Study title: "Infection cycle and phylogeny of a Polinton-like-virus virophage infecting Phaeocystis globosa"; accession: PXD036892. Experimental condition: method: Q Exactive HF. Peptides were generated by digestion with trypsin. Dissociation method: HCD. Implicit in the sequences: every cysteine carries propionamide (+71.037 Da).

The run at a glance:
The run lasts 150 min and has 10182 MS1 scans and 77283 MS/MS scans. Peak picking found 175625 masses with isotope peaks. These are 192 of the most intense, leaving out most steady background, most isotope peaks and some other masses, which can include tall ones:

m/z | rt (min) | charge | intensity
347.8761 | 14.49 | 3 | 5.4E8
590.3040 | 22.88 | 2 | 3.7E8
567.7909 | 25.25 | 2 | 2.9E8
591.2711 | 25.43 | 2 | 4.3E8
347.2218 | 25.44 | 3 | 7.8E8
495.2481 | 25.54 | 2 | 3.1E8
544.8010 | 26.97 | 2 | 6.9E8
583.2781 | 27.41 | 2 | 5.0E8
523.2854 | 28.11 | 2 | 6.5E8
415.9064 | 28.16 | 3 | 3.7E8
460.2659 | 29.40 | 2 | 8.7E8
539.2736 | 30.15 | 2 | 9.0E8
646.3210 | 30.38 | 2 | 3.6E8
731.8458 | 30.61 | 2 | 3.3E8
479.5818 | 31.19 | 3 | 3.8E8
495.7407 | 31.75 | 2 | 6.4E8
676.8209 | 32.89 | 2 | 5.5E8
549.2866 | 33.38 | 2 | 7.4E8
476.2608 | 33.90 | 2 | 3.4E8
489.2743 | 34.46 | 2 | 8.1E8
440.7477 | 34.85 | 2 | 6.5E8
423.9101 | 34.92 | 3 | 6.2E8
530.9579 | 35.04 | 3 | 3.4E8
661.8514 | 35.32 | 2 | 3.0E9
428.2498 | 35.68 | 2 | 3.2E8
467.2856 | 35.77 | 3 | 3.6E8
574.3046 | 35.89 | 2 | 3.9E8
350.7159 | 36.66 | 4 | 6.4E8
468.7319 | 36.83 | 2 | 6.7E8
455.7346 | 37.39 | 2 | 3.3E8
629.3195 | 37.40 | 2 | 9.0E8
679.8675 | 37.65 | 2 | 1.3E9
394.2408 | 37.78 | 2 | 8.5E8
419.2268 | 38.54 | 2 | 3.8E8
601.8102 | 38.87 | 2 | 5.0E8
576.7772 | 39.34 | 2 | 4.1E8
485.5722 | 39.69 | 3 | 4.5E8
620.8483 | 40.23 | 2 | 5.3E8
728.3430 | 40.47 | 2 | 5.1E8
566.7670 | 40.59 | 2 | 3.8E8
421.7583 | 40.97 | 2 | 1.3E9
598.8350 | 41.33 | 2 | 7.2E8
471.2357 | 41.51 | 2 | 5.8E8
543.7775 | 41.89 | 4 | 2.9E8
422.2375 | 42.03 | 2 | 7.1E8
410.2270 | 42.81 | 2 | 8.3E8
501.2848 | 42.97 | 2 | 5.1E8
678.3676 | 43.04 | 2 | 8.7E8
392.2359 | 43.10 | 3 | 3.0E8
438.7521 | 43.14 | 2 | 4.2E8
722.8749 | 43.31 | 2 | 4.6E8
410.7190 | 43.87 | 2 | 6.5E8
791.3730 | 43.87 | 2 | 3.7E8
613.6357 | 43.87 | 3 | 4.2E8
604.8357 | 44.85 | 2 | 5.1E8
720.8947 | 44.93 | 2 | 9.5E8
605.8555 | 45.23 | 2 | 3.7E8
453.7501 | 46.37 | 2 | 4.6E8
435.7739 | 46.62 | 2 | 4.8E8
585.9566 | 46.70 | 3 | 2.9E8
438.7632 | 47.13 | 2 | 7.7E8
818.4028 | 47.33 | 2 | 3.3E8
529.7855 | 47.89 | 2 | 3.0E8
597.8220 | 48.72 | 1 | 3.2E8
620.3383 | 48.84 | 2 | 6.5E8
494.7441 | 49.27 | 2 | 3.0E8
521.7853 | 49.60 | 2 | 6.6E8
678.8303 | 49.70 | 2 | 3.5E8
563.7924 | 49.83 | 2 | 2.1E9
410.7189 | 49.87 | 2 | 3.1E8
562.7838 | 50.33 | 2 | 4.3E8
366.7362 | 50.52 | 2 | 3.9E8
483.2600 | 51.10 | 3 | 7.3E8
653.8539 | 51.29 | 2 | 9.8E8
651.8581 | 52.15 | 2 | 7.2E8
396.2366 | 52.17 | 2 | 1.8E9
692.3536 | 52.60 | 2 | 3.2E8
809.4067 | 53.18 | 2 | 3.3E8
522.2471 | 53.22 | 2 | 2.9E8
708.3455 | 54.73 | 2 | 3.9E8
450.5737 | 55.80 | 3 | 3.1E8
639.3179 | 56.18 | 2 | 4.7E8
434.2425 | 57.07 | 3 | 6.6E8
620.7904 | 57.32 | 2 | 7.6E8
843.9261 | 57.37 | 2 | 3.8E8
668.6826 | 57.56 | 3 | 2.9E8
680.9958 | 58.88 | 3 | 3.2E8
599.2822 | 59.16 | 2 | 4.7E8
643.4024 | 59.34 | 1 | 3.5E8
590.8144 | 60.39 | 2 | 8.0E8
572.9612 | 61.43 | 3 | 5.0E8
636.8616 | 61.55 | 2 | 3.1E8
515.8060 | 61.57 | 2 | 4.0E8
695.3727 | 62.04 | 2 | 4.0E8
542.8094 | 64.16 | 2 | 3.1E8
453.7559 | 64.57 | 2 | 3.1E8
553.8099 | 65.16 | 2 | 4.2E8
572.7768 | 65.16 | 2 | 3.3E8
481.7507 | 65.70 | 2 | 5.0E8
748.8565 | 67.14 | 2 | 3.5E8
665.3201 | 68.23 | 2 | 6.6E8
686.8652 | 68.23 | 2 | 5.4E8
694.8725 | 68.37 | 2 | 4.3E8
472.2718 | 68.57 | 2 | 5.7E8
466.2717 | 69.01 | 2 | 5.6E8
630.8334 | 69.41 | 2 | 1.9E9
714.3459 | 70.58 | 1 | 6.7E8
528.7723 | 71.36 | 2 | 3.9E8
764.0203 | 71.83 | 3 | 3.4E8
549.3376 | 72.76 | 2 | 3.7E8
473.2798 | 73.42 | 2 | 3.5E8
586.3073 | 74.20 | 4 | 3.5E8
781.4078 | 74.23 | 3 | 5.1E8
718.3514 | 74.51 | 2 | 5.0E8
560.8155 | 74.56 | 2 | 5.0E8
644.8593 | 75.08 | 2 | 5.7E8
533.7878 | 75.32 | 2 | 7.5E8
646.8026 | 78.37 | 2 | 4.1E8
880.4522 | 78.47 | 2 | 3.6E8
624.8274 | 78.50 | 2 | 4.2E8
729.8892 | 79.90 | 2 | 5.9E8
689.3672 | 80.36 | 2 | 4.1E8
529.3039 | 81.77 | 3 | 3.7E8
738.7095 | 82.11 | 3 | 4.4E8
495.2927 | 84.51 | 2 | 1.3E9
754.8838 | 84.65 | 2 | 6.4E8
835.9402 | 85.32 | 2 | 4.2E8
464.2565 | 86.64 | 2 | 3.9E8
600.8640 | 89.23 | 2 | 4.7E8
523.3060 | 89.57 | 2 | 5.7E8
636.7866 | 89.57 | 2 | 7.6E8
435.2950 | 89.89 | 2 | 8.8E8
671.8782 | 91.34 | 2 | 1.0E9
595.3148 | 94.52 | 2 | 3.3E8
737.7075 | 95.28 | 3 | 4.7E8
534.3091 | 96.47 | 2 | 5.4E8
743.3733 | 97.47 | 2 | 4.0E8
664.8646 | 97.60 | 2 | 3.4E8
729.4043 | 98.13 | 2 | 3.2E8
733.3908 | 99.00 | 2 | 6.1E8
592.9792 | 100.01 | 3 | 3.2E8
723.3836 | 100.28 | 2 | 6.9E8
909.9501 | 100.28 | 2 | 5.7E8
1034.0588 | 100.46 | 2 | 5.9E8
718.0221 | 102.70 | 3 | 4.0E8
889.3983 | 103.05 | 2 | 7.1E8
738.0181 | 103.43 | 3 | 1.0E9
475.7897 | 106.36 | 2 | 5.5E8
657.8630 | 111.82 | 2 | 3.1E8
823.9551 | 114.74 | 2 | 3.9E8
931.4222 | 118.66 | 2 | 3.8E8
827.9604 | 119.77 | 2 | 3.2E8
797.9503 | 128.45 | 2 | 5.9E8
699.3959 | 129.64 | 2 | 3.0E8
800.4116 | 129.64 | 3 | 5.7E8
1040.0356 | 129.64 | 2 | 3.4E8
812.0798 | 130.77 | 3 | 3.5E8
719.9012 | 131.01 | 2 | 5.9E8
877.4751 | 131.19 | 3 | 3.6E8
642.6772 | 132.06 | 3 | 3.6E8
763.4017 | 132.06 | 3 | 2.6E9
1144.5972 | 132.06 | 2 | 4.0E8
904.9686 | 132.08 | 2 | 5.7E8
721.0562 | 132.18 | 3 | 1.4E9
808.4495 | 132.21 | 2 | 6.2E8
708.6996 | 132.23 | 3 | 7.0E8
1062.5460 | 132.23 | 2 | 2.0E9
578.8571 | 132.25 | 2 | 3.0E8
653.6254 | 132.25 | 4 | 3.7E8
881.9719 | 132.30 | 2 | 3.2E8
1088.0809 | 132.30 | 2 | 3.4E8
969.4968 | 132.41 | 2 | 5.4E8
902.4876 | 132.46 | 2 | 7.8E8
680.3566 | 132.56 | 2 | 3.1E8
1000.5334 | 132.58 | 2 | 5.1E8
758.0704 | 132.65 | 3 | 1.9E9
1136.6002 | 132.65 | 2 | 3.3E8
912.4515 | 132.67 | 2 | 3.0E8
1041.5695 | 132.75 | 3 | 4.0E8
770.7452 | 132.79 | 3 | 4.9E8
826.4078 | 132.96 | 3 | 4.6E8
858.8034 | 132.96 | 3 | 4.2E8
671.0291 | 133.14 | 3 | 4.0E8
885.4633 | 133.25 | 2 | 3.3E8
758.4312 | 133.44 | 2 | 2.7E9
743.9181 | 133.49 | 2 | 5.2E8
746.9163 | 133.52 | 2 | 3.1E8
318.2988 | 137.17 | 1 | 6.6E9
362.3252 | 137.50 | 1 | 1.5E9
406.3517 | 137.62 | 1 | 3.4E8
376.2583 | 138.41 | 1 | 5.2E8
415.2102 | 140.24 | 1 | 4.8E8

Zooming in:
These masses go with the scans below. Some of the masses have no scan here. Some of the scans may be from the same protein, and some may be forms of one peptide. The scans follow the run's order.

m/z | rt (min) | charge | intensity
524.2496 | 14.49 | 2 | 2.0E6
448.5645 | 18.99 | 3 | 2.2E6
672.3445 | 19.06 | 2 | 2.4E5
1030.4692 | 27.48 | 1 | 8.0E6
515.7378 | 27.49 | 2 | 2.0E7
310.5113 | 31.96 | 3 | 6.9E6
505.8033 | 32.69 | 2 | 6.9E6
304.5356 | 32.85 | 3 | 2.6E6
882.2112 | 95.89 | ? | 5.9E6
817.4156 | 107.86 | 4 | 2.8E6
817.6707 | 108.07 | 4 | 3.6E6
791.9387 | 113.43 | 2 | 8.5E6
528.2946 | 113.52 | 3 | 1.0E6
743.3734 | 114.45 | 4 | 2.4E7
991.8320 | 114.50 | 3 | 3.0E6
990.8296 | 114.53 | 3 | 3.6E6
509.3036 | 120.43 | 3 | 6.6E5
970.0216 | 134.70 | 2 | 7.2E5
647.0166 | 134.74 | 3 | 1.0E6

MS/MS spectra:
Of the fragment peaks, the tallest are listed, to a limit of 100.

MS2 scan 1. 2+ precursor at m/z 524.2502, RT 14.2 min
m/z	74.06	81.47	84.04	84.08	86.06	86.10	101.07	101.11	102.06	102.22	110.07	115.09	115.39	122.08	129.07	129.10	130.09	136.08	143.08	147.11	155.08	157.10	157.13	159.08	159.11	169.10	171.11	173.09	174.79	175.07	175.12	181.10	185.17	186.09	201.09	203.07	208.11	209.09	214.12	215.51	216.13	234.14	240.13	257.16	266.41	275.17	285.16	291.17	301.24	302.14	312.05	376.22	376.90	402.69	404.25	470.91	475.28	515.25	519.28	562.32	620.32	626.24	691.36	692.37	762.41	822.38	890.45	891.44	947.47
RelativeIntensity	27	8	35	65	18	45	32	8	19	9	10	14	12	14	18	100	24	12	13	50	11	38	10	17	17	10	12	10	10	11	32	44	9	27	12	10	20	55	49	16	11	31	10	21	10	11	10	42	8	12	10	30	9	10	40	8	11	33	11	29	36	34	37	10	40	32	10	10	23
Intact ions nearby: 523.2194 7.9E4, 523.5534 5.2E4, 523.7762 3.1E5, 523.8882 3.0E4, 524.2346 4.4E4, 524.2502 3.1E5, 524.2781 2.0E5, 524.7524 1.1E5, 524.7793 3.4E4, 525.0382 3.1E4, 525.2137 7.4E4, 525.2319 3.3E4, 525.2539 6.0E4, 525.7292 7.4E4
Peaks accounted for: y1+ +K at 147.11, y2+ +S at 234.14, y3+ +G at 291.17, y4+ +L at 404.25, y5+ +D at 519.28, y6+ +T at 620.32, y8+ +SD at 822.38, y1-H2O+ at 129.10, y1-NH3+ at 130.09, y2-H2O+ at 216.13, y8-H2O++ at 402.69, b2-H2O+ at 208.11, b2-NH3+ at 209.09, b6-H2O+ at 626.24, a1+ at 101.07, a3+ at 285.16, p-H2O++ at 515.25, T immonium at 74.06, Q-NH3 immonium at 84.04, K-NH3 immonium at 84.08, L/I immonium at 86.10, K immonium at 101.11
Proposed peptides:
* QPSDTDLGSK: 0.99
Protein: Uncharacterized protein (PANT1444_LOCUS10839, A0A7S0EMT2, Phaeocystis antarctica)

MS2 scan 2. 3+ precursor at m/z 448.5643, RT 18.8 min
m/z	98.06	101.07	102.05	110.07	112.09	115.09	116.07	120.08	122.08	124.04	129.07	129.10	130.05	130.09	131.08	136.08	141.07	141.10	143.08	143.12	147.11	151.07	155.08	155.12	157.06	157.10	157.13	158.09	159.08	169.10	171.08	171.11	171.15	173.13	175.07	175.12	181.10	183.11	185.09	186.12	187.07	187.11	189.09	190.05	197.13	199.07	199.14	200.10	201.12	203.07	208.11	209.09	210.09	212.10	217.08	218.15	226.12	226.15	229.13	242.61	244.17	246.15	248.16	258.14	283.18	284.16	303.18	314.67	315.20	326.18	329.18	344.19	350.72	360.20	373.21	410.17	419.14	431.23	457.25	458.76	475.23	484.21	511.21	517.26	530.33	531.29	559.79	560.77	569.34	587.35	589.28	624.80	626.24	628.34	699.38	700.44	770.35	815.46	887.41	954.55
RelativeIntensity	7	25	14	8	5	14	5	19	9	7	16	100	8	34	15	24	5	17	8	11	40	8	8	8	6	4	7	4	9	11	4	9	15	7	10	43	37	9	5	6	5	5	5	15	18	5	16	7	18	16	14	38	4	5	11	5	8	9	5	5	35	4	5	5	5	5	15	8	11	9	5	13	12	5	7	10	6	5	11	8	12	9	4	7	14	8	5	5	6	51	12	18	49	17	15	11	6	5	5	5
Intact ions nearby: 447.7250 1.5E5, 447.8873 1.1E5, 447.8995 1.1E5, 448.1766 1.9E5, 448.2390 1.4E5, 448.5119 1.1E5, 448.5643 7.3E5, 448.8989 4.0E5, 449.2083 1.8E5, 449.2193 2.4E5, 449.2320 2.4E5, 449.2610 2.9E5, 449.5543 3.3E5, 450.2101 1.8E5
Compared with scan 1, this peptide measures about 296.19 Da heavier. The peaks in common include that scan's y1+. Shifted by that mass: that scan's y2+ to 530.33 (y5+ here), y3+ to 587.35 (y6+ here), y4+ to 700.44 (y7+ here), y5+ to 815.46 (y8+ here).
Peaks accounted for: y1+ +K at 147.11, y2+ +P at 244.17, y3+ +A at 315.20, y5+ +SK at 530.33, y6+ +G at 587.35, y7+ +L at 700.44, y7++ at 350.72, y8+ +D at 815.46, y9++ +T at 458.76, y11++ +SD at 559.79, b2+ +QP at 226.12, y1-H2O+ at 129.10, y1-NH3+ at 130.09, y2-H2O+ at 226.15, y6-H2O+ at 569.34, b2-H2O+ at 208.11, b2-NH3+ at 209.09, b4-H2O+ at 410.17, b5-H2O+ at 511.21, b6-H2O+ at 626.24, a1+ at 101.07, internal-LGS at 258.14, internal-GSKA at 344.19, internal-SDTD at 419.14
Proposed peptides:
* QPSDTDLGSKAPK: 0.99
Protein: Uncharacterized protein (PANT1444_LOCUS10839, A0A7S0EMT2, Phaeocystis antarctica)

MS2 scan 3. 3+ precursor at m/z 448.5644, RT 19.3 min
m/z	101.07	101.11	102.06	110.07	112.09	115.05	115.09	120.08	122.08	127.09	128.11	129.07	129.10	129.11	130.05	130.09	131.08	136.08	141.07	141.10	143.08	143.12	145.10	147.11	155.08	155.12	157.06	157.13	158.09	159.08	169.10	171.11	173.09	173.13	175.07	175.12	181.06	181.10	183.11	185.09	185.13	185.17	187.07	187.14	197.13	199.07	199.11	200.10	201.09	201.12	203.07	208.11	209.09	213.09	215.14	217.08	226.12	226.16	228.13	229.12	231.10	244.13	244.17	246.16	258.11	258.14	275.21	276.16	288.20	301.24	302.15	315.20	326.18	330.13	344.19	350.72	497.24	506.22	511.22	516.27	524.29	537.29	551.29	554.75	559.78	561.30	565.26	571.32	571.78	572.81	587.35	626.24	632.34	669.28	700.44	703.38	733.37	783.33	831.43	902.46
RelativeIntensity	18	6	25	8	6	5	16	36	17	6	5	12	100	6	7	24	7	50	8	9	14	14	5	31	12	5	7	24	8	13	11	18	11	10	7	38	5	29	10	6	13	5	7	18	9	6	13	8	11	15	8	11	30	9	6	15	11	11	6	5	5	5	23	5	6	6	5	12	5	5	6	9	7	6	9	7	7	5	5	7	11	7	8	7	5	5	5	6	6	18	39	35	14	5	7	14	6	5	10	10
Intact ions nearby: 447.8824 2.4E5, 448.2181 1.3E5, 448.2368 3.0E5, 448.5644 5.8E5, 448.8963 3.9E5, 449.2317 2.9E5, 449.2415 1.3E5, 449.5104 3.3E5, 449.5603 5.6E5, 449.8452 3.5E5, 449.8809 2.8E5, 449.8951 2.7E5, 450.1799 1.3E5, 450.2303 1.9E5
Same precursor as scan 2. Shared peaks include that scan's b2+, y1+, y2+, y3+, y6+, y7+, y7++ and y11++.
Peaks accounted for: y1+ +K at 147.11, y2+ +P at 244.17, y3+ +A at 315.20, y6+ +GSK at 587.35, y7+ +L at 700.44, y7++ at 350.72, y10++ +DTD at 516.27, y11++ +S at 559.78, b2+ +QP at 226.12, y1-H2O+ at 129.10, y1-NH3+ at 130.09, y2-H2O+ at 226.16, b2-H2O+ at 208.11, b2-NH3+ at 209.09, b5-H2O+ at 511.22, b6-H2O+ at 626.24, a1+ at 101.07, internal-LGS at 258.14, internal-GSKA at 344.19, K immonium at 101.11
Proposed peptides:
* QPSDTDLGSKAPK: 0.99
Protein: Uncharacterized protein (PANT1444_LOCUS10839, A0A7S0EMT2, Phaeocystis antarctica)

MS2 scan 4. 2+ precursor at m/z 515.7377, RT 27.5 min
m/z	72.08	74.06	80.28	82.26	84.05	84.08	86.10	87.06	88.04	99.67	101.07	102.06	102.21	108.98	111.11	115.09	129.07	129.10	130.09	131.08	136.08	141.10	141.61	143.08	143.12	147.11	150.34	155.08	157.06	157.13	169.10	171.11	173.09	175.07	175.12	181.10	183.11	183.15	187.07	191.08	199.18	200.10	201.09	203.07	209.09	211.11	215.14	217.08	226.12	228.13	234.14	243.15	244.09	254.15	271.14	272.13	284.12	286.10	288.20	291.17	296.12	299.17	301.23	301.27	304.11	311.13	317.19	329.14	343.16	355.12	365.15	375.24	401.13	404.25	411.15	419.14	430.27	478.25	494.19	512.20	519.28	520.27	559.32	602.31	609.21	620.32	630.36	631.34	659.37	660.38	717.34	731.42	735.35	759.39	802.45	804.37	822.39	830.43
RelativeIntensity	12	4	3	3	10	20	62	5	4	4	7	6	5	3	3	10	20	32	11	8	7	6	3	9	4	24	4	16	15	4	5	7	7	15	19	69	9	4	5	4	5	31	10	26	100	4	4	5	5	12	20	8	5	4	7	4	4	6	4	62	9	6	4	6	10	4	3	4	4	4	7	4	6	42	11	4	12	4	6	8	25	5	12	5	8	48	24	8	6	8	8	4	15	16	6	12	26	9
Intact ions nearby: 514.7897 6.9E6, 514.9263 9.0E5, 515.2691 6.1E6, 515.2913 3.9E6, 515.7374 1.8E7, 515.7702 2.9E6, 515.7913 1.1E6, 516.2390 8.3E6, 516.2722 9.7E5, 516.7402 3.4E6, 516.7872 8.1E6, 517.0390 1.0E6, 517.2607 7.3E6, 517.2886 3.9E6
Compared with scan 1, this peptide measures about 17.02 Da lighter. Shared peaks include that scan's y1+, y2+, y3+, y4+, y5+, y6+ and y8+.
Peaks accounted for: y1+ +K at 147.11, y2+ +S at 234.14, y3+ +G at 291.17, y4+ +L at 404.25, y5+ +D at 519.28, y6+ +T at 620.32, y7+ +D at 735.35, y8+ +S at 822.39, b2+ +[-17.0265]-QP at 209.09, b3+ +S at 296.12, b4+ +D at 411.15, b5+ +T at 512.20, y1-H2O+ at 129.10, y1-NH3+ at 130.09, y6-H2O+ at 602.31, y7-H2O+ at 717.34, y8-H2O+ at 804.37, b2-H2O+ at 191.08, b5-H2O+ at 494.19, b6-H2O+ at 609.21, a1+ at 84.05, a2+ at 181.10, internal-LG-CO at 143.12, internal-LG at 171.11, internal-SD-CO at 175.07, internal-SD at 203.07, internal-DT at 217.08, internal-SDT-H2O at 286.10, internal-SDT at 304.11, internal-SDTD at 419.14, T immonium at 74.06, K-NH3 immonium at 84.08, L/I immonium at 86.10, D immonium at 88.04, Q immonium at 101.07
Proposed peptides:
* [-17.0265]-QPSDTDLGSK: 0.99
Protein: Uncharacterized protein (PANT1444_LOCUS10839, A0A7S0EMT2, Phaeocystis antarctica)

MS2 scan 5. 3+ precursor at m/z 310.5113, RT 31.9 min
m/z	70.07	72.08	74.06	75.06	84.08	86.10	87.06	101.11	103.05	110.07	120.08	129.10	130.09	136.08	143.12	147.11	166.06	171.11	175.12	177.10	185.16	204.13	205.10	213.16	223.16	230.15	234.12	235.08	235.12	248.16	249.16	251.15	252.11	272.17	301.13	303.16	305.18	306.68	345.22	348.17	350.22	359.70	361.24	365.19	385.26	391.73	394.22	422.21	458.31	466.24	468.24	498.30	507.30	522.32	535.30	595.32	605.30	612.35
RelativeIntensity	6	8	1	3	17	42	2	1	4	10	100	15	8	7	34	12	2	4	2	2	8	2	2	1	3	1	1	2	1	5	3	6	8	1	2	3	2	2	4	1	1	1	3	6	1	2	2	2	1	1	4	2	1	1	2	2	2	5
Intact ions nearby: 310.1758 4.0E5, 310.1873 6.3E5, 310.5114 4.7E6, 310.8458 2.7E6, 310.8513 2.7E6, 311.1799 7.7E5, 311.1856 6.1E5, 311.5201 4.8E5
Peaks accounted for: no ion series assigned
Proposed peptides: unassigned

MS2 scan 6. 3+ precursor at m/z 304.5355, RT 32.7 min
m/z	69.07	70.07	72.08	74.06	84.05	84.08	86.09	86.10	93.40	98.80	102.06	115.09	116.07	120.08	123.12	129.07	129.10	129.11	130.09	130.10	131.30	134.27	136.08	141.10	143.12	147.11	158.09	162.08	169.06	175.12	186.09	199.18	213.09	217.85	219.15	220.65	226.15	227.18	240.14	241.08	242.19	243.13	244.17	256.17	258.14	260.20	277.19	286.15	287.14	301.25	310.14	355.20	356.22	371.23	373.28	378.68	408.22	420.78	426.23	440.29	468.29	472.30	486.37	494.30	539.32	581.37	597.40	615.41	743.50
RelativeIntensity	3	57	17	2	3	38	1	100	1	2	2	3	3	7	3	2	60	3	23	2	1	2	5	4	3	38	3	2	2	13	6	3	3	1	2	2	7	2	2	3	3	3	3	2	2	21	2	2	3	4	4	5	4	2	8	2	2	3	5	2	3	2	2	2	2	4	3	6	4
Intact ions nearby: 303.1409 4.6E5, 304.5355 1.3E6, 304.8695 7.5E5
Peaks accounted for: y1+ +K at 147.11, y1++ at 74.06, y2+ +L at 260.20, y3+ +L at 373.28, y4+ +L at 486.37, y5+ +E at 615.41, y6+ +K at 743.50, y7++ +P at 420.78, b4+ at 426.23, b5+ +L at 539.32, y1-H2O+ at 129.10, y1-NH3+ at 130.09, y2-H2O+ at 242.19, y5-H2O+ at 597.40, b4-H2O+ at 408.22, a2+ at 141.10, internal-LL-CO at 199.18, internal-PK at 226.15, internal-LL at 227.18, internal-KE-H2O at 240.14, internal-EL at 243.13, internal-KE at 258.14, internal-PKE at 355.20, internal-ELL at 356.22, internal-KEL at 371.23, internal-PKELL at 581.37, P immonium at 70.07, E-H2O immonium at 84.05, K-NH3 immonium at 84.08, L/I immonium at 86.10, E immonium at 102.06
Proposed peptides:
* APKELLLK: 0.99
Protein: Uncharacterized protein (PANT1444_LOCUS10839, A0A7S0EMT2, Phaeocystis antarctica)

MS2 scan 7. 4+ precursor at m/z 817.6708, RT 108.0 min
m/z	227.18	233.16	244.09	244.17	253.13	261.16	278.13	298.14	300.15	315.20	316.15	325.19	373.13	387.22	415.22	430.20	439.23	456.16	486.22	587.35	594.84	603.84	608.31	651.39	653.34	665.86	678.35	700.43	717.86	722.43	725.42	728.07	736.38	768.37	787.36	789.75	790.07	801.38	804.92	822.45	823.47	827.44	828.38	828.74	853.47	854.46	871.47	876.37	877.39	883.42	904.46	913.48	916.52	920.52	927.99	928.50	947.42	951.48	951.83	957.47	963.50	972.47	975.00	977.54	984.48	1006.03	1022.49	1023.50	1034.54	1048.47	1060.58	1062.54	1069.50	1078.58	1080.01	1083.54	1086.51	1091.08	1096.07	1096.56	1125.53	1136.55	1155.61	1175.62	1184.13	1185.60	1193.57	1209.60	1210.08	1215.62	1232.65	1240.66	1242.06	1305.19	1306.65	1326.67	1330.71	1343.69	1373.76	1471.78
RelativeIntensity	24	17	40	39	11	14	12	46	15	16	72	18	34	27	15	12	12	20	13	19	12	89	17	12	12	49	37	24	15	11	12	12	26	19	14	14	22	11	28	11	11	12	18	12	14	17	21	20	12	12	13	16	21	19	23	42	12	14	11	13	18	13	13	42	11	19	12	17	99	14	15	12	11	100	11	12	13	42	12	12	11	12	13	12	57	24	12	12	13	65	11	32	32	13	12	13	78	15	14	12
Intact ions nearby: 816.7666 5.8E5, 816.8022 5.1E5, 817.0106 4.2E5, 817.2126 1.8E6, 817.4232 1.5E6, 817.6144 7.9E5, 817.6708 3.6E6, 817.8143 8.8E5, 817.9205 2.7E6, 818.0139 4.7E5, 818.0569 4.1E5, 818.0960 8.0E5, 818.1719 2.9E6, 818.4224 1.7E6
Peaks accounted for: y2+ +PK at 244.17, y3+ +A at 315.20, y6+ +GSK at 587.35, y7+ +L at 700.43, y9+ +TD at 916.52, y12+ +PSD at 1215.62, y12++ at 608.31, y13+ +Q at 1343.69, y14+ +K at 1471.78, y15++ +H at 804.92, y16++ +V at 854.46, y17++ +F at 927.99, y18++ +V at 977.54, y19++ +G at 1006.03, y20++ +G at 1034.54, y21++ +I at 1091.08, y22++ +E at 1155.61, y23++ +G at 1184.13, y23+++ at 789.75, y24++ +L at 1240.66, y24+++ at 827.44, y25++ +E at 1305.19, y26+++ +E at 913.48, y27+++ +N at 951.48, b3+ +VTD at 316.15, b4+ +V at 415.22, b7+ +NEE at 787.36, b9+ +LG at 957.47, b10+ +E at 1086.51, y13-NH3+ at 1326.67, y23-NH3++ at 1175.62, b3-H2O+ at 298.14, b8-NH3+ at 883.42, a4+ at 387.22, internal-ELG at 300.15, internal-NEE at 373.13, internal-TDVN at 430.20, internal-NEEL at 486.22, y17++ iso1 at 928.50
Proposed peptides:
* VTDVNEELGEIGGVFVHKQPSDTDLGSKAPK isolated at M+1: 0.99
Protein: Uncharacterized protein (PANT1444_LOCUS10839, A0A7S0EMT2, Phaeocystis antarctica)

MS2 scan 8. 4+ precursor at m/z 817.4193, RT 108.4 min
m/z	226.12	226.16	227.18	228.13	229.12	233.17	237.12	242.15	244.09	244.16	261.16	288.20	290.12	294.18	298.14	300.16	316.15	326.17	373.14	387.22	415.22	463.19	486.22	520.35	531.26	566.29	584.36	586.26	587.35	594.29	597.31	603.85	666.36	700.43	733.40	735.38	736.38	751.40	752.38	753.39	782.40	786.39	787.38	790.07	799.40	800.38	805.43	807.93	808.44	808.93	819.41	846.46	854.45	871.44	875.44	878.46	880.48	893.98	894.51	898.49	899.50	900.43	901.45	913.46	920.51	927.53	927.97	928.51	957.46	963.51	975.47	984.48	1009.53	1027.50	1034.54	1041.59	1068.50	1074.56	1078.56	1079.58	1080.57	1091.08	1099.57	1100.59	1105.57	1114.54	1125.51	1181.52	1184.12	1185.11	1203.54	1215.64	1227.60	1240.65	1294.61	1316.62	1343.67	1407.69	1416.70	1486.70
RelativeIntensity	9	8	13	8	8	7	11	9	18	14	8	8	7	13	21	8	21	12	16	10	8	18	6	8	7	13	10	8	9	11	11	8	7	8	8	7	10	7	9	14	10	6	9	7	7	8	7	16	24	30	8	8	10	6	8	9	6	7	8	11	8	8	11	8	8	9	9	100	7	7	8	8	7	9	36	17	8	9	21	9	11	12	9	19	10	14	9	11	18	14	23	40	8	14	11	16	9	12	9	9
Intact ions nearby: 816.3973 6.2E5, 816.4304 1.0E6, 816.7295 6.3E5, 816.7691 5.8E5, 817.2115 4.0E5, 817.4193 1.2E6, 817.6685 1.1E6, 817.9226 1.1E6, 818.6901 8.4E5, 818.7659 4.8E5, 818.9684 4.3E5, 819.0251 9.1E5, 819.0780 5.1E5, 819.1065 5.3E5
Relative to scan 3, this peptide measures about 1922.98 Da heavier. Shared peaks include that scan's y2+, y6+ and y7+.
Peaks accounted for: y2+ +PK at 244.16, y6+ at 587.35, y6++ at 294.18, y7+ +L at 700.43, y12+ at 1215.64, y13+ +Q at 1343.67, y14++ +K at 736.38, y16++ +VH at 854.45, y17++ +F at 927.97, y20++ +GGV at 1034.54, y21++ +I at 1091.08, y23++ +GE at 1184.12, y24++ +L at 1240.65, y26+++ +EE at 913.46, b3+ +VTD at 316.15, b4+ +V at 415.22, b8+ at 900.43, b9+ +G at 957.46, y2-H2O+ at 226.16, y9-H2O+ at 898.49, b3-H2O+ at 298.14, b10-H2O+ at 1068.50, a4+ at 387.22, internal-IGG at 228.13, internal-ELG at 300.16, internal-NEE at 373.14, internal-NEEL at 486.22
Proposed peptides:
* VTDVNEELGEIGGVFVHKQPSDTDLGSKAPK: 0.99
Protein: Uncharacterized protein (PANT1444_LOCUS10839, A0A7S0EMT2, Phaeocystis antarctica)

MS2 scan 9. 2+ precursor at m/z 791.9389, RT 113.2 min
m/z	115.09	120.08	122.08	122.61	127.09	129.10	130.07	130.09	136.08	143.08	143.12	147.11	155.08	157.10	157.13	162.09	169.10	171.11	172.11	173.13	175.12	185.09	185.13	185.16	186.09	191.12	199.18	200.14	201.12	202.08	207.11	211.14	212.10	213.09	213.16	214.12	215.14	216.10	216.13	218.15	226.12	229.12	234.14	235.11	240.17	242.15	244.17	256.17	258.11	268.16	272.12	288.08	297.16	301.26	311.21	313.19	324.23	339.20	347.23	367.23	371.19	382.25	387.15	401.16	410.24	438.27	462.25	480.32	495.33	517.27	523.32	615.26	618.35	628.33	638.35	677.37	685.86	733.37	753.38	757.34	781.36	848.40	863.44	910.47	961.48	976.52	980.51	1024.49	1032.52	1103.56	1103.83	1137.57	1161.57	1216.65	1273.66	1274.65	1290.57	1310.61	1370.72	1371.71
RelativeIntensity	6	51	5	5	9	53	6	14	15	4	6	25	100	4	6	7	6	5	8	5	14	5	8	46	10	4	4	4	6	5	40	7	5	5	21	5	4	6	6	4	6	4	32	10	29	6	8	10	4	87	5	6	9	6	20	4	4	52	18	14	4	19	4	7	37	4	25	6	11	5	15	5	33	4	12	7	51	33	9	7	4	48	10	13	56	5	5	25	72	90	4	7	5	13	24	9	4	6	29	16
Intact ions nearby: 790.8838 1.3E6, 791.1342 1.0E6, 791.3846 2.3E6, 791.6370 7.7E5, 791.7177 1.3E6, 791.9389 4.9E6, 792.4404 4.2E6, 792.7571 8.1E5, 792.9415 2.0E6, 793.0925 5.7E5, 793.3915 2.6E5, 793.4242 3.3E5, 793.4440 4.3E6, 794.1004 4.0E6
Peaks accounted for: y1+ +K at 147.11, y2+ +S at 234.14, y3+ +I at 347.23, y4+ +D at 462.25, y6+ +GV at 618.35, y7+ +N[+0.9840] at 733.37, y8+ +D at 848.40, y9+ +L at 961.48, y10+ +A at 1032.52, y11+ +A at 1103.56, y12+ +I at 1216.65, y13+ +G at 1273.66, y14+ +P at 1370.72, y14++ at 685.86, b2+ +VL at 213.16, b4+ +PG at 367.23, b5+ +I at 480.32, y1-H2O+ at 129.10, y1-NH3+ at 130.09, y2-H2O+ at 216.13, y13-H2O++ at 628.33, a2+ at 185.16, internal-AA-CO at 115.09, internal-PG-CO at 127.09, internal-AA at 143.08, internal-GI-CO at 143.12, internal-PG at 155.08, internal-GV at 157.10, internal-IA-CO at 157.13, internal-GI at 171.11, internal-IS-CO at 173.13, internal-IA at 185.13, internal-IS at 201.12, internal-LP at 211.14, internal-LD at 229.12, internal-GIA at 242.15, internal-IAA at 256.17, internal-LPG at 268.16, internal-N[+0.9840]GV at 272.12, internal-DN[+0.9840]G at 288.08, internal-GIAA at 313.19, internal-PGIA at 339.20, internal-AALD at 371.19, internal-PGIAA at 410.24, internal-PGIAAL at 523.32
Proposed peptides:
* VLPGIAALDN[+0.9840]GVDISK: 0.99
Protein: Phosphoglycerate kinase (PANT1444_LOCUS7627, A0A7S0HHM6, Phaeocystis antarctica)

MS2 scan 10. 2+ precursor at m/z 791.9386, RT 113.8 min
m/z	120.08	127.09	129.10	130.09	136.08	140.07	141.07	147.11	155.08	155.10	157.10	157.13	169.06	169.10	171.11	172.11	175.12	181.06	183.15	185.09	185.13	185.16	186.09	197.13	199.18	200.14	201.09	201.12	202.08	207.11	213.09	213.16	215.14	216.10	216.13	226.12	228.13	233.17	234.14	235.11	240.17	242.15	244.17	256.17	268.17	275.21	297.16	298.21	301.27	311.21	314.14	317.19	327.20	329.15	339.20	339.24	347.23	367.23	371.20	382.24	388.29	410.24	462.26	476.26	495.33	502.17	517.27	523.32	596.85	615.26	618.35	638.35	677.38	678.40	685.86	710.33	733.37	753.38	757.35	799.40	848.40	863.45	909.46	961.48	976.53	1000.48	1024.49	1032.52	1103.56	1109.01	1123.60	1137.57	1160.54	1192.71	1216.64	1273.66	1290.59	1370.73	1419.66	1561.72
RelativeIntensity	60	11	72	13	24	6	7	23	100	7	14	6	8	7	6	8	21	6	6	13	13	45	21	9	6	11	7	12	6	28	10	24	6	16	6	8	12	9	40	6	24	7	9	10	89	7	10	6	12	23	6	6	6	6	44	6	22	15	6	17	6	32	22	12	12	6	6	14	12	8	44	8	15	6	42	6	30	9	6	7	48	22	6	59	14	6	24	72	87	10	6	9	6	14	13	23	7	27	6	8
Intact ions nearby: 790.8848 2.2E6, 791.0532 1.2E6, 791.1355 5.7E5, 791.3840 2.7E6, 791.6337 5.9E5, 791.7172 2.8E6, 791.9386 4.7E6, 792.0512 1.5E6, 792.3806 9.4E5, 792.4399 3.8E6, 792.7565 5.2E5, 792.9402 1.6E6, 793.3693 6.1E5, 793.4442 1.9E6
Same precursor as scan 9. Shared peaks include that scan's y7+, y8+, y9+, y10+, y11+, y12+, y13+ and y14++.
Peaks accounted for: y1+ +K at 147.11, y2+ +S at 234.14, y3+ +I at 347.23, y4+ +D at 462.26, y6+ +GV at 618.35, y7+ +N[+0.9840] at 733.37, y8+ +D at 848.40, y9+ +L at 961.48, y10+ +A at 1032.52, y11+ +A at 1103.56, y12+ +I at 1216.64, y13+ +G at 1273.66, y14++ +P at 685.86, b2+ +VL at 213.16, b4+ +PG at 367.23, y1-H2O+ at 129.10, y1-NH3+ at 130.09, y2-H2O+ at 216.13, a2+ at 185.16, a4+ at 339.24, internal-GIA at 242.15, internal-IAA at 256.17, internal-LPG at 268.17, internal-PGIA at 339.20, internal-AALD at 371.20, internal-PGIAA at 410.24, internal-PGIAAL at 523.32
Proposed peptides:
* VLPGIAALDN[+0.9840]GVDISK: 0.99
Protein: Phosphoglycerate kinase (PANT1444_LOCUS7627, A0A7S0HHM6, Phaeocystis antarctica)

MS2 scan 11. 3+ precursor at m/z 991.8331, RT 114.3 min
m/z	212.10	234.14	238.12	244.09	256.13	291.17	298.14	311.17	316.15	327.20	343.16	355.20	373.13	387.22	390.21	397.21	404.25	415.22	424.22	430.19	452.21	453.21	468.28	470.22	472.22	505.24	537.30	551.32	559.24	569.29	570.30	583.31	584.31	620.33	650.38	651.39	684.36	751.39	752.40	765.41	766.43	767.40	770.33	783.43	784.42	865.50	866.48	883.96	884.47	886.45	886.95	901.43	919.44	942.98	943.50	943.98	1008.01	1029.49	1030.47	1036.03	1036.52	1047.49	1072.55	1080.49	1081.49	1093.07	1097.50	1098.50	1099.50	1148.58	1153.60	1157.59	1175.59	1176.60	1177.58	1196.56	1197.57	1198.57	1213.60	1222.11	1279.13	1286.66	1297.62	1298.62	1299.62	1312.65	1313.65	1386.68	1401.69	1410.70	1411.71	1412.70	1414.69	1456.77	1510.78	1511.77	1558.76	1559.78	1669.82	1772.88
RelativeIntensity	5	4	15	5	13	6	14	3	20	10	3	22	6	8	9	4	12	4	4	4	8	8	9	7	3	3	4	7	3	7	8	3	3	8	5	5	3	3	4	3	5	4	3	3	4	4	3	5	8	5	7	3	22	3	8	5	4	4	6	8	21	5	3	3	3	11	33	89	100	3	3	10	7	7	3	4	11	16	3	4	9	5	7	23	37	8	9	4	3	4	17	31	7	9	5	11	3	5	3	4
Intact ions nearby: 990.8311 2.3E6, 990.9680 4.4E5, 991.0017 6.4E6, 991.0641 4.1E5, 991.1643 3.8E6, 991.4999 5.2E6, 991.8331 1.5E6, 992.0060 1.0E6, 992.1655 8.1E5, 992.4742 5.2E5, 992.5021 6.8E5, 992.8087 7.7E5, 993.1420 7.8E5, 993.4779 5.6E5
Peaks accounted for: y2+ +SK at 234.14, y3+ +G at 291.17, y4+ +L at 404.25, y6+ +TD at 620.33, y9+ +PSD at 919.44, y10+ +Q at 1047.49, y11+ +K at 1175.59, y12+ +H at 1312.65, y13+ +V at 1411.71, y17++ at 886.45, y18++ +I at 942.98, y20++ +GE at 1036.03, b3+ +VTD at 316.15, b4+ +V at 415.22, b14+ at 1412.70, y4-NH3+ at 387.22, y9-H2O+ at 901.43, y10-H2O+ at 1029.49, y10-NH3+ at 1030.47, y22-NH3++ at 1148.58, b3-H2O+ at 298.14, b4-H2O+ at 397.21, b7-NH3+ at 770.33, internal-IGGV at 327.20, internal-VNE at 343.16, internal-NEE at 373.13, internal-TDVN at 430.19, y17++ iso1 at 886.95, y20++ iso1 at 1036.52, y11+ iso1 at 1176.60, y12+ iso1 at 1313.65
Proposed peptides:
* VTDVNEELGEIGGVFVHKQPSDTDLGSK isolated at M+3: 0.98
Protein: Uncharacterized protein (PANT1444_LOCUS10839, A0A7S0EMT2, Phaeocystis antarctica)

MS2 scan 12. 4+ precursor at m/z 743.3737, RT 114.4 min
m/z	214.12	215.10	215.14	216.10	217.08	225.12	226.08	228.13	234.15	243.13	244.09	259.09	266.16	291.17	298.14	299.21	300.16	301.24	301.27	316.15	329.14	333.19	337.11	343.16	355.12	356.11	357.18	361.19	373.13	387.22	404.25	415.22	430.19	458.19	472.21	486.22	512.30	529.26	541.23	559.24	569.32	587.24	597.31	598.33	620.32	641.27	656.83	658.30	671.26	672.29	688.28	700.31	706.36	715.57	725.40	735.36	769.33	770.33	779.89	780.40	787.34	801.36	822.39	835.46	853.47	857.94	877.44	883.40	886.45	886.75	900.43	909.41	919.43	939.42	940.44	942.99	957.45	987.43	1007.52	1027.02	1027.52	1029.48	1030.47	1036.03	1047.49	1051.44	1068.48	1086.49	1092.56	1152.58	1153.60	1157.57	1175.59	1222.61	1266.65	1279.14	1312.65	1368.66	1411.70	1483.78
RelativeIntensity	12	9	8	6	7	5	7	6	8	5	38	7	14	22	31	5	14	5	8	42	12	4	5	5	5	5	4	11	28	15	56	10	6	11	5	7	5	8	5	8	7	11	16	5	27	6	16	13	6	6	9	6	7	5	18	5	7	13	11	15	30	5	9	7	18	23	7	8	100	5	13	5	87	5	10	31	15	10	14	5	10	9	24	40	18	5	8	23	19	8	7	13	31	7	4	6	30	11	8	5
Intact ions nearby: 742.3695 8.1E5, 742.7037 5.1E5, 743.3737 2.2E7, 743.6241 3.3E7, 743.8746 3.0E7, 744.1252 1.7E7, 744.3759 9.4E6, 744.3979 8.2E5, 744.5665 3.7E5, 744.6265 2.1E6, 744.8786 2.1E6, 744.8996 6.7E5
Against scan 8, the neutral mass is about 296.18 Da lighter. Shared peaks include that scan's b3+, b4+, b8+ and b9+. Shifted by that mass, divided by the ion's charge: scan 8's y6+ to 291.17 (y3+ here), y7+ to 404.25 (y4+ here), y12+ to 919.43 (y9+ here), y13+ to 1047.49 (y10+ here), y16++ to 706.36 (y13++ here).
Peaks accounted for: y2+ +SK at 234.15, y3+ +G at 291.17, y4+ +L at 404.25, y6+ +TD at 620.32, y8+ +SD at 822.39, y9+ +P at 919.43, y10+ +Q at 1047.49, y11+ +K at 1175.59, y12+ +H at 1312.65, y12++ at 656.83, y13+ +V at 1411.70, y13++ at 706.36, y14++ +F at 779.89, y16++ +GV at 857.94, y17++ +G at 886.45, y18++ +I at 942.99, y19++ +E at 1007.52, y20++ +G at 1036.03, y21++ +L at 1092.56, b3+ +VTD at 316.15, b4+ +V at 415.22, b5+ +N at 529.26, b6+ +E at 658.30, b7+ +E at 787.34, b8+ +L at 900.43, b9+ +G at 957.45, b10+ +E at 1086.49, y4-NH3+ at 387.22, y10-H2O+ at 1029.48, y10-NH3+ at 1030.47, y11-H2O+ at 1157.57, y17-H2O++ at 877.44, y20-H2O++ at 1027.02, y20-NH3++ at 1027.52, b3-H2O+ at 298.14, b6-NH3+ at 641.27, b7-H2O+ at 769.33, b8-NH3+ at 883.40, b10-H2O+ at 1068.48, internal-VN at 214.12, internal-DV at 215.10, internal-EL-CO at 215.14, internal-NE-CO at 216.10, internal-TD at 217.08, internal-EL-H2O at 225.12, internal-NE-H2O at 226.08, internal-IGG at 228.13, internal-EL at 243.13, internal-NE at 244.09, internal-EE at 259.09, internal-HK at 266.16, internal-ELG at 300.16, internal-DVN at 329.14, internal-VNE at 343.16, internal-NEE-H2O at 355.12, internal-GEIG at 357.18, internal-GGVF at 361.19, internal-NEE at 373.13, internal-TDVN at 430.19, internal-DVNE at 458.19, internal-VNEE at 472.21, internal-NEEL at 486.22, internal-FVHK at 512.30, y14++ iso1 at 780.40
Proposed peptides:
* VTDVNEELGEIGGVFVHKQPSDTDLGSK: 0.99
Protein: Uncharacterized protein (PANT1444_LOCUS10839, A0A7S0EMT2, Phaeocystis antarctica)

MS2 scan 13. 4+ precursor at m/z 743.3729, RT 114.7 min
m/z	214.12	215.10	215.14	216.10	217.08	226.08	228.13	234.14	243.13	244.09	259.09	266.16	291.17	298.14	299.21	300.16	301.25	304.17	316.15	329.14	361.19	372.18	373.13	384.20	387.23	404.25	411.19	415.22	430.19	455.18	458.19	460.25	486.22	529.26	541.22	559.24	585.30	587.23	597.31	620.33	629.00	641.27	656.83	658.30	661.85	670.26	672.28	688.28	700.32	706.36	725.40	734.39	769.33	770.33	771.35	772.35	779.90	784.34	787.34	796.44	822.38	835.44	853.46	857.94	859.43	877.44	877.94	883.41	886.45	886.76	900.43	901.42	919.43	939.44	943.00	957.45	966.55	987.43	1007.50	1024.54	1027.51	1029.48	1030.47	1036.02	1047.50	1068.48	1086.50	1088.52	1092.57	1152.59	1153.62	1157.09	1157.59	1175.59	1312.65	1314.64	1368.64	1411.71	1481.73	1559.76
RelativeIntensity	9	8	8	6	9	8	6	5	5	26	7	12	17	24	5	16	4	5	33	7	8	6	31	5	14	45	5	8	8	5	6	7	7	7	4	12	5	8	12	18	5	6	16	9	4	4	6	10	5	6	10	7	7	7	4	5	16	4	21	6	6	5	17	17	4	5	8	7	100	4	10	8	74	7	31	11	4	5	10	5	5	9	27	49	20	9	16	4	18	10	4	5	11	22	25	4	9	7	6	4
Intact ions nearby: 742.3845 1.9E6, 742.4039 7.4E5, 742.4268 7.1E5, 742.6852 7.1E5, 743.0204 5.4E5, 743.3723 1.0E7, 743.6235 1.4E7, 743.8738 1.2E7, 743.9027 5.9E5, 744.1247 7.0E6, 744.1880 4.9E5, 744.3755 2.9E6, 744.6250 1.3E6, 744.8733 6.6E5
The same precursor as scan 12 and at about the same time. Shared peaks include that scan's y13++, y14++, y16++, y17++, y18++, y19++, y20++ and y21++.
Peaks accounted for: y2+ +SK at 234.14, y3+ +G at 291.17, y4+ +L at 404.25, y6+ +TD at 620.33, y8+ +SD at 822.38, y9+ +P at 919.43, y10+ +Q at 1047.50, y11+ +K at 1175.59, y12+ +H at 1312.65, y12++ at 656.83, y13+ +V at 1411.71, y13++ at 706.36, y14++ +F at 779.90, y16++ +GV at 857.94, y17++ +G at 886.45, y18++ +I at 943.00, y18+++ at 629.00, y19++ +E at 1007.50, y20++ +G at 1036.02, y21++ +L at 1092.57, y22++ +E at 1157.09, b3+ +VTD at 316.15, b4+ +V at 415.22, b5+ +N at 529.26, b6+ +E at 658.30, b7+ +E at 787.34, b8+ +L at 900.43, b9+ +G at 957.45, b10+ +E at 1086.50, b15+ at 1559.76, y4-NH3+ at 387.23, y9-H2O+ at 901.42, y10-H2O+ at 1029.48, y10-NH3+ at 1030.47, y11-H2O+ at 1157.59, y17-H2O++ at 877.44, y17-NH3++ at 877.94, y20-NH3++ at 1027.51, b3-H2O+ at 298.14, b6-NH3+ at 641.27, b7-H2O+ at 769.33, b7-NH3+ at 770.33, b8-NH3+ at 883.41, b9-H2O+ at 939.44, b10-H2O+ at 1068.48, internal-VN at 214.12, internal-DV at 215.10, internal-EL-CO at 215.14, internal-NE-CO at 216.10, internal-TD at 217.08, internal-NE-H2O at 226.08, internal-IGG at 228.13, internal-EL at 243.13, internal-NE at 244.09, internal-EE at 259.09, internal-HK at 266.16, internal-ELG at 300.16, internal-GVF at 304.17, internal-DVN at 329.14, internal-GGVF at 361.19, internal-EEL at 372.18, internal-NEE at 373.13, internal-FVH at 384.20, internal-TDVN at 430.19, internal-DVNE at 458.19, internal-NEEL at 486.22
Proposed peptides:
* VTDVNEELGEIGGVFVHKQPSDTDLGSK: 0.99
Protein: Uncharacterized protein (PANT1444_LOCUS10839, A0A7S0EMT2, Phaeocystis antarctica)

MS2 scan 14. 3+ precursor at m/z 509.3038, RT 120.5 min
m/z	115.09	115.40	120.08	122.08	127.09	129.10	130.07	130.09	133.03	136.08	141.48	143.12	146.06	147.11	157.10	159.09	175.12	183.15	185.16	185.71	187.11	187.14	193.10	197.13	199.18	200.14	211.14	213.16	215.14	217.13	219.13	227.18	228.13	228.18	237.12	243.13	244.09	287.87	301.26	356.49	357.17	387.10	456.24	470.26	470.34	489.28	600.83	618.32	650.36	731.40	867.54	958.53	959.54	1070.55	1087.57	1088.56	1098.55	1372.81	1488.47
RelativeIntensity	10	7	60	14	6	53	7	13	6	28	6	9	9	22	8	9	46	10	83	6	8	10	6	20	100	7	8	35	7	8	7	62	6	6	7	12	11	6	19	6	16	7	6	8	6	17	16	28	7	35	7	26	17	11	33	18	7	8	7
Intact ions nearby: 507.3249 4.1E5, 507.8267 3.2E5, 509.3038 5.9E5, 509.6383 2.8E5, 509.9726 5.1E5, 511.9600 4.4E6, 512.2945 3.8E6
Peaks accounted for: y1+ +R at 175.12, y4+ +KAD at 489.28, y5+ +E at 618.32, y6+ +I at 731.40, y8+ +NL at 958.53, y9+ +E at 1087.57, y10++ +I at 600.83, y11++ +V at 650.36, b2+ +IL at 227.18, y9-NH3+ at 1070.55, a2+ at 199.18, internal-IEN at 357.17, internal-VIEN at 456.24
Proposed peptides:
* ILVIENLIEKADR: 0.99
Protein: Phosphoglycerate kinase (PANT1444_LOCUS7627, A0A7S0HHM6, Phaeocystis antarctica)

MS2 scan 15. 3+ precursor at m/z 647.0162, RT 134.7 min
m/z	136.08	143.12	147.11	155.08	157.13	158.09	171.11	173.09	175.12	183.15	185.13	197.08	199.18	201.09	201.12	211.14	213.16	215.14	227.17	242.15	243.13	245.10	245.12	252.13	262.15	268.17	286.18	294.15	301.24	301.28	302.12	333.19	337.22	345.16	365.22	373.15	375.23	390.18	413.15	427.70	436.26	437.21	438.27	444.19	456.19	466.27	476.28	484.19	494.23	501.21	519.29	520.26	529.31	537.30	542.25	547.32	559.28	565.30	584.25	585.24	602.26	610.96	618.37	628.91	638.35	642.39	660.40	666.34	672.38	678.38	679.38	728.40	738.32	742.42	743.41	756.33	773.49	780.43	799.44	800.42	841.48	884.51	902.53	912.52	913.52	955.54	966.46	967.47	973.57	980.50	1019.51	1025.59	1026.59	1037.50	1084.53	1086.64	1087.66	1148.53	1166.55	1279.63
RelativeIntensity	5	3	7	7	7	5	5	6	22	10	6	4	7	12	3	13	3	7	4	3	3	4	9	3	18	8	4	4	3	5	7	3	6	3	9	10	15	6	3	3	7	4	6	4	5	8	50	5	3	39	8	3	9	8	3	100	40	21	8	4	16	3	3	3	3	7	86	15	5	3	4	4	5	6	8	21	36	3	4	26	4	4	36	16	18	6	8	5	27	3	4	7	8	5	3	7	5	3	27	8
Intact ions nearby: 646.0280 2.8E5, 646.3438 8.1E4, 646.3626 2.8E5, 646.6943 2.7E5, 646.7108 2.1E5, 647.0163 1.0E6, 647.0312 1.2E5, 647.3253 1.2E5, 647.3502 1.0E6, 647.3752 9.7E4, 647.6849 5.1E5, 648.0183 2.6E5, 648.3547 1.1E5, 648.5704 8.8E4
Peaks accounted for: y1+ +R at 175.12, y2+ +S at 262.15, y3+ +L at 375.23, y4+ +T at 476.28, y5+ +A at 547.32, y6+ +L at 660.40, y7+ +L at 773.49, y8+ +E at 902.53, y9+ +A at 973.57, y10+ +L at 1086.64, b2+ +GP at 155.08, b3+ +M[+15.9949] at 302.12, b4+ +A at 373.15, b5+ +Q at 501.21, b6+ +T at 602.26, b8+ +PG at 756.33, b10+ +PL at 966.46, b11+ +A at 1037.50, b12+ +E at 1166.55, b13+ +L at 1279.63, y1-NH3+ at 158.09, y2-NH3+ at 245.12, y5-H2O+ at 529.31, y6-H2O+ at 642.39, y8-H2O+ at 884.51, y9-H2O+ at 955.54, b5-CH4SO+ at 437.21, b5-NH3+ at 484.19, b6-H2O+ at 584.25, b6-NH3+ at 585.24, b8-H2O+ at 738.32, b12-H2O+ at 1148.53, a4+ at 345.16, internal-LA-CO at 157.13, internal-AT at 173.09, internal-PL-CO at 183.15, internal-LA at 185.13, internal-LL-CO at 199.18, internal-AE at 201.09, internal-LS at 201.12, internal-PL at 211.14, internal-TL at 215.14, internal-LL at 227.17, internal-EL at 243.13, internal-PM[+15.9949] at 245.10, internal-PGP at 252.13, internal-GPL at 268.17, internal-LAT at 286.18, internal-PGPL at 365.22, internal-PGPLA at 436.26, internal-PM[+15.9949]AQ at 444.19, internal-PGPLAE at 565.30
Proposed peptides:
* GPM[+15.9949]AQTPGPLAELLATLSR: 0.99
Protein: Armadillo repeat-containing protein 6 (PANT1444_LOCUS12964, A0A7S0EUY2, Phaeocystis antarctica)

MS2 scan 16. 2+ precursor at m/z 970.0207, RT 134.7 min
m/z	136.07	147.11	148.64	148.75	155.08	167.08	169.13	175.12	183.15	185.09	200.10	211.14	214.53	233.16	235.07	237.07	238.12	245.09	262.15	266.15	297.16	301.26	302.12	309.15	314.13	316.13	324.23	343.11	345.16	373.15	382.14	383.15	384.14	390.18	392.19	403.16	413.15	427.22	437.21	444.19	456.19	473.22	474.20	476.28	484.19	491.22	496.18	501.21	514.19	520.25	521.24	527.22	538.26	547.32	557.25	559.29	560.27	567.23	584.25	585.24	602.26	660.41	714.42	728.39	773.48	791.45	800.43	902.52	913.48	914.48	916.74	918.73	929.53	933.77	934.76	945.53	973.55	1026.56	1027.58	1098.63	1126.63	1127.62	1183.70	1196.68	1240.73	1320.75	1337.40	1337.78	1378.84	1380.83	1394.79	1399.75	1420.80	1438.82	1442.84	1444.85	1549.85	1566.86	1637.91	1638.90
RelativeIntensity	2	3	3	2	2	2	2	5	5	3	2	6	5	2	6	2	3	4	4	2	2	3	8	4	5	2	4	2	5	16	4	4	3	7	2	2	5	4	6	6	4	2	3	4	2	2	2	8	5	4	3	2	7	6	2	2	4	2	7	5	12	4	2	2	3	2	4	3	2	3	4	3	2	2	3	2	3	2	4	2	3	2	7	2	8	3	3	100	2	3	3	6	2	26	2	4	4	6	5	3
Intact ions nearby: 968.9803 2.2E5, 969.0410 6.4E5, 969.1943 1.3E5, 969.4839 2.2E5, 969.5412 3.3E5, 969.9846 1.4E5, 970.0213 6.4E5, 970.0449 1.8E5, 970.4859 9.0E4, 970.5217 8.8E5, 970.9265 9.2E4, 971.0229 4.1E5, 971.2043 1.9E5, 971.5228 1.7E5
The same neutral mass as scan 15, at another charge and at about the same time. Recurring here: that scan's y1+, y2+, y4+, y5+, y6+, y7+, y8+ and y9+.
Peaks accounted for: y1+ +R at 175.12, y2+ +S at 262.15, y4+ +TL at 476.28, y5+ +A at 547.32, y6+ +L at 660.41, y7+ +L at 773.48, y8+ +E at 902.52, y9+ +A at 973.55, y11+ +PL at 1183.70, y12+ +G at 1240.73, y13+ +P at 1337.78, y14+ +T at 1438.82, y15+ +Q at 1566.86, y16+ +A at 1637.91, b2+ +GP at 155.08, b3+ +M[+15.9949] at 302.12, b4+ +A at 373.15, b5+ +Q at 501.21, b6+ +T at 602.26, y13-NH3+ at 1320.75, y14-H2O+ at 1420.80, y15-NH3+ at 1549.85, b3-CH4SO+ at 238.12, b4-CH4SO+ at 309.15, b5-CH4SO+ at 437.21, b5-NH3+ at 484.19, b6-CH4SO+ at 538.26, b6-H2O+ at 584.25, b6-NH3+ at 585.24, b15-CH4SO+ at 1399.75, a4+ at 345.16, internal-PL-CO at 183.15, internal-AQ at 200.10, internal-PL at 211.14, internal-PM[+15.9949] at 245.09, internal-PM[+15.9949]A at 316.13, internal-PM[+15.9949]AQ at 444.19
Proposed peptides:
* GPM[+15.9949]AQTPGPLAELLATLSR: 0.99
Protein: Armadillo repeat-containing protein 6 (PANT1444_LOCUS12964, A0A7S0EUY2, Phaeocystis antarctica)

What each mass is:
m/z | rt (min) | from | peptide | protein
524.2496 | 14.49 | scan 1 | QPSDTDLGSK | Uncharacterized protein (A0A7S0EMT2)
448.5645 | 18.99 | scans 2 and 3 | QPSDTDLGSKAPK | Uncharacterized protein (A0A7S0EMT2)
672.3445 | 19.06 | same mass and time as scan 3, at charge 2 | QPSDTDLGSKAPK | Uncharacterized protein (A0A7S0EMT2)
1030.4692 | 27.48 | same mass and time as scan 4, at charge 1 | [-17.0265]-QPSDTDLGSK | Uncharacterized protein (A0A7S0EMT2)
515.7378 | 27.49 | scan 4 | [-17.0265]-QPSDTDLGSK | Uncharacterized protein (A0A7S0EMT2)
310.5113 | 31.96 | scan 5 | unassigned | -
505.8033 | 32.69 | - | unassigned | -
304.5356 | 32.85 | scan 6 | APKELLLK | Uncharacterized protein (A0A7S0EMT2)
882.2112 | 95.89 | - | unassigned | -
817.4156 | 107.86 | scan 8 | VTDVNEELGEIGGVFVHKQPSDTDLGSKAPK | Uncharacterized protein (A0A7S0EMT2)
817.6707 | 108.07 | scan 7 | VTDVNEELGEIGGVFVHKQPSDTDLGSKAPK isolated at M+1 | Uncharacterized protein (A0A7S0EMT2)
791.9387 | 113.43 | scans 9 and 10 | VLPGIAALDN[+0.9840]GVDISK | Phosphoglycerate kinase (A0A7S0HHM6)
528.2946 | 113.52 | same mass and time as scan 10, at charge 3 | VLPGIAALDN[+0.9840]GVDISK | Phosphoglycerate kinase (A0A7S0HHM6)
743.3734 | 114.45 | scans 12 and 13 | VTDVNEELGEIGGVFVHKQPSDTDLGSK | Uncharacterized protein (A0A7S0EMT2)
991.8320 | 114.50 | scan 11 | VTDVNEELGEIGGVFVHKQPSDTDLGSK isolated at M+3 | Uncharacterized protein (A0A7S0EMT2)
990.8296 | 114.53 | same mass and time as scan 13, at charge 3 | VTDVNEELGEIGGVFVHKQPSDTDLGSK | Uncharacterized protein (A0A7S0EMT2)
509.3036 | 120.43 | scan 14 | ILVIENLIEKADR | Phosphoglycerate kinase (A0A7S0HHM6)
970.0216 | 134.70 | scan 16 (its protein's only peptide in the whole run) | GPM[+15.9949]AQTPGPLAELLATLSR | Armadillo repeat-containing protein 6 (A0A7S0EUY2) (rests on one peptide)
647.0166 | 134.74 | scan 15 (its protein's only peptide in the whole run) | GPM[+15.9949]AQTPGPLAELLATLSR | Armadillo repeat-containing protein 6 (A0A7S0EUY2) (rests on one peptide)

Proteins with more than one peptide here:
- Scans 1, 2, 3, 4, 6, 7, 8, 11, 12 and 13: 5 peptides of Uncharacterized protein (PANT1444_LOCUS10839, A0A7S0EMT2, Phaeocystis antarctica). These scans cover residues 281-316 of its 324 residues.
- Scans 9, 10 and 14: 2 peptides of Phosphoglycerate kinase (PANT1444_LOCUS7627, A0A7S0HHM6, Phaeocystis antarctica). These scans cover residues 237-249 and 423-438 of its 470 residues.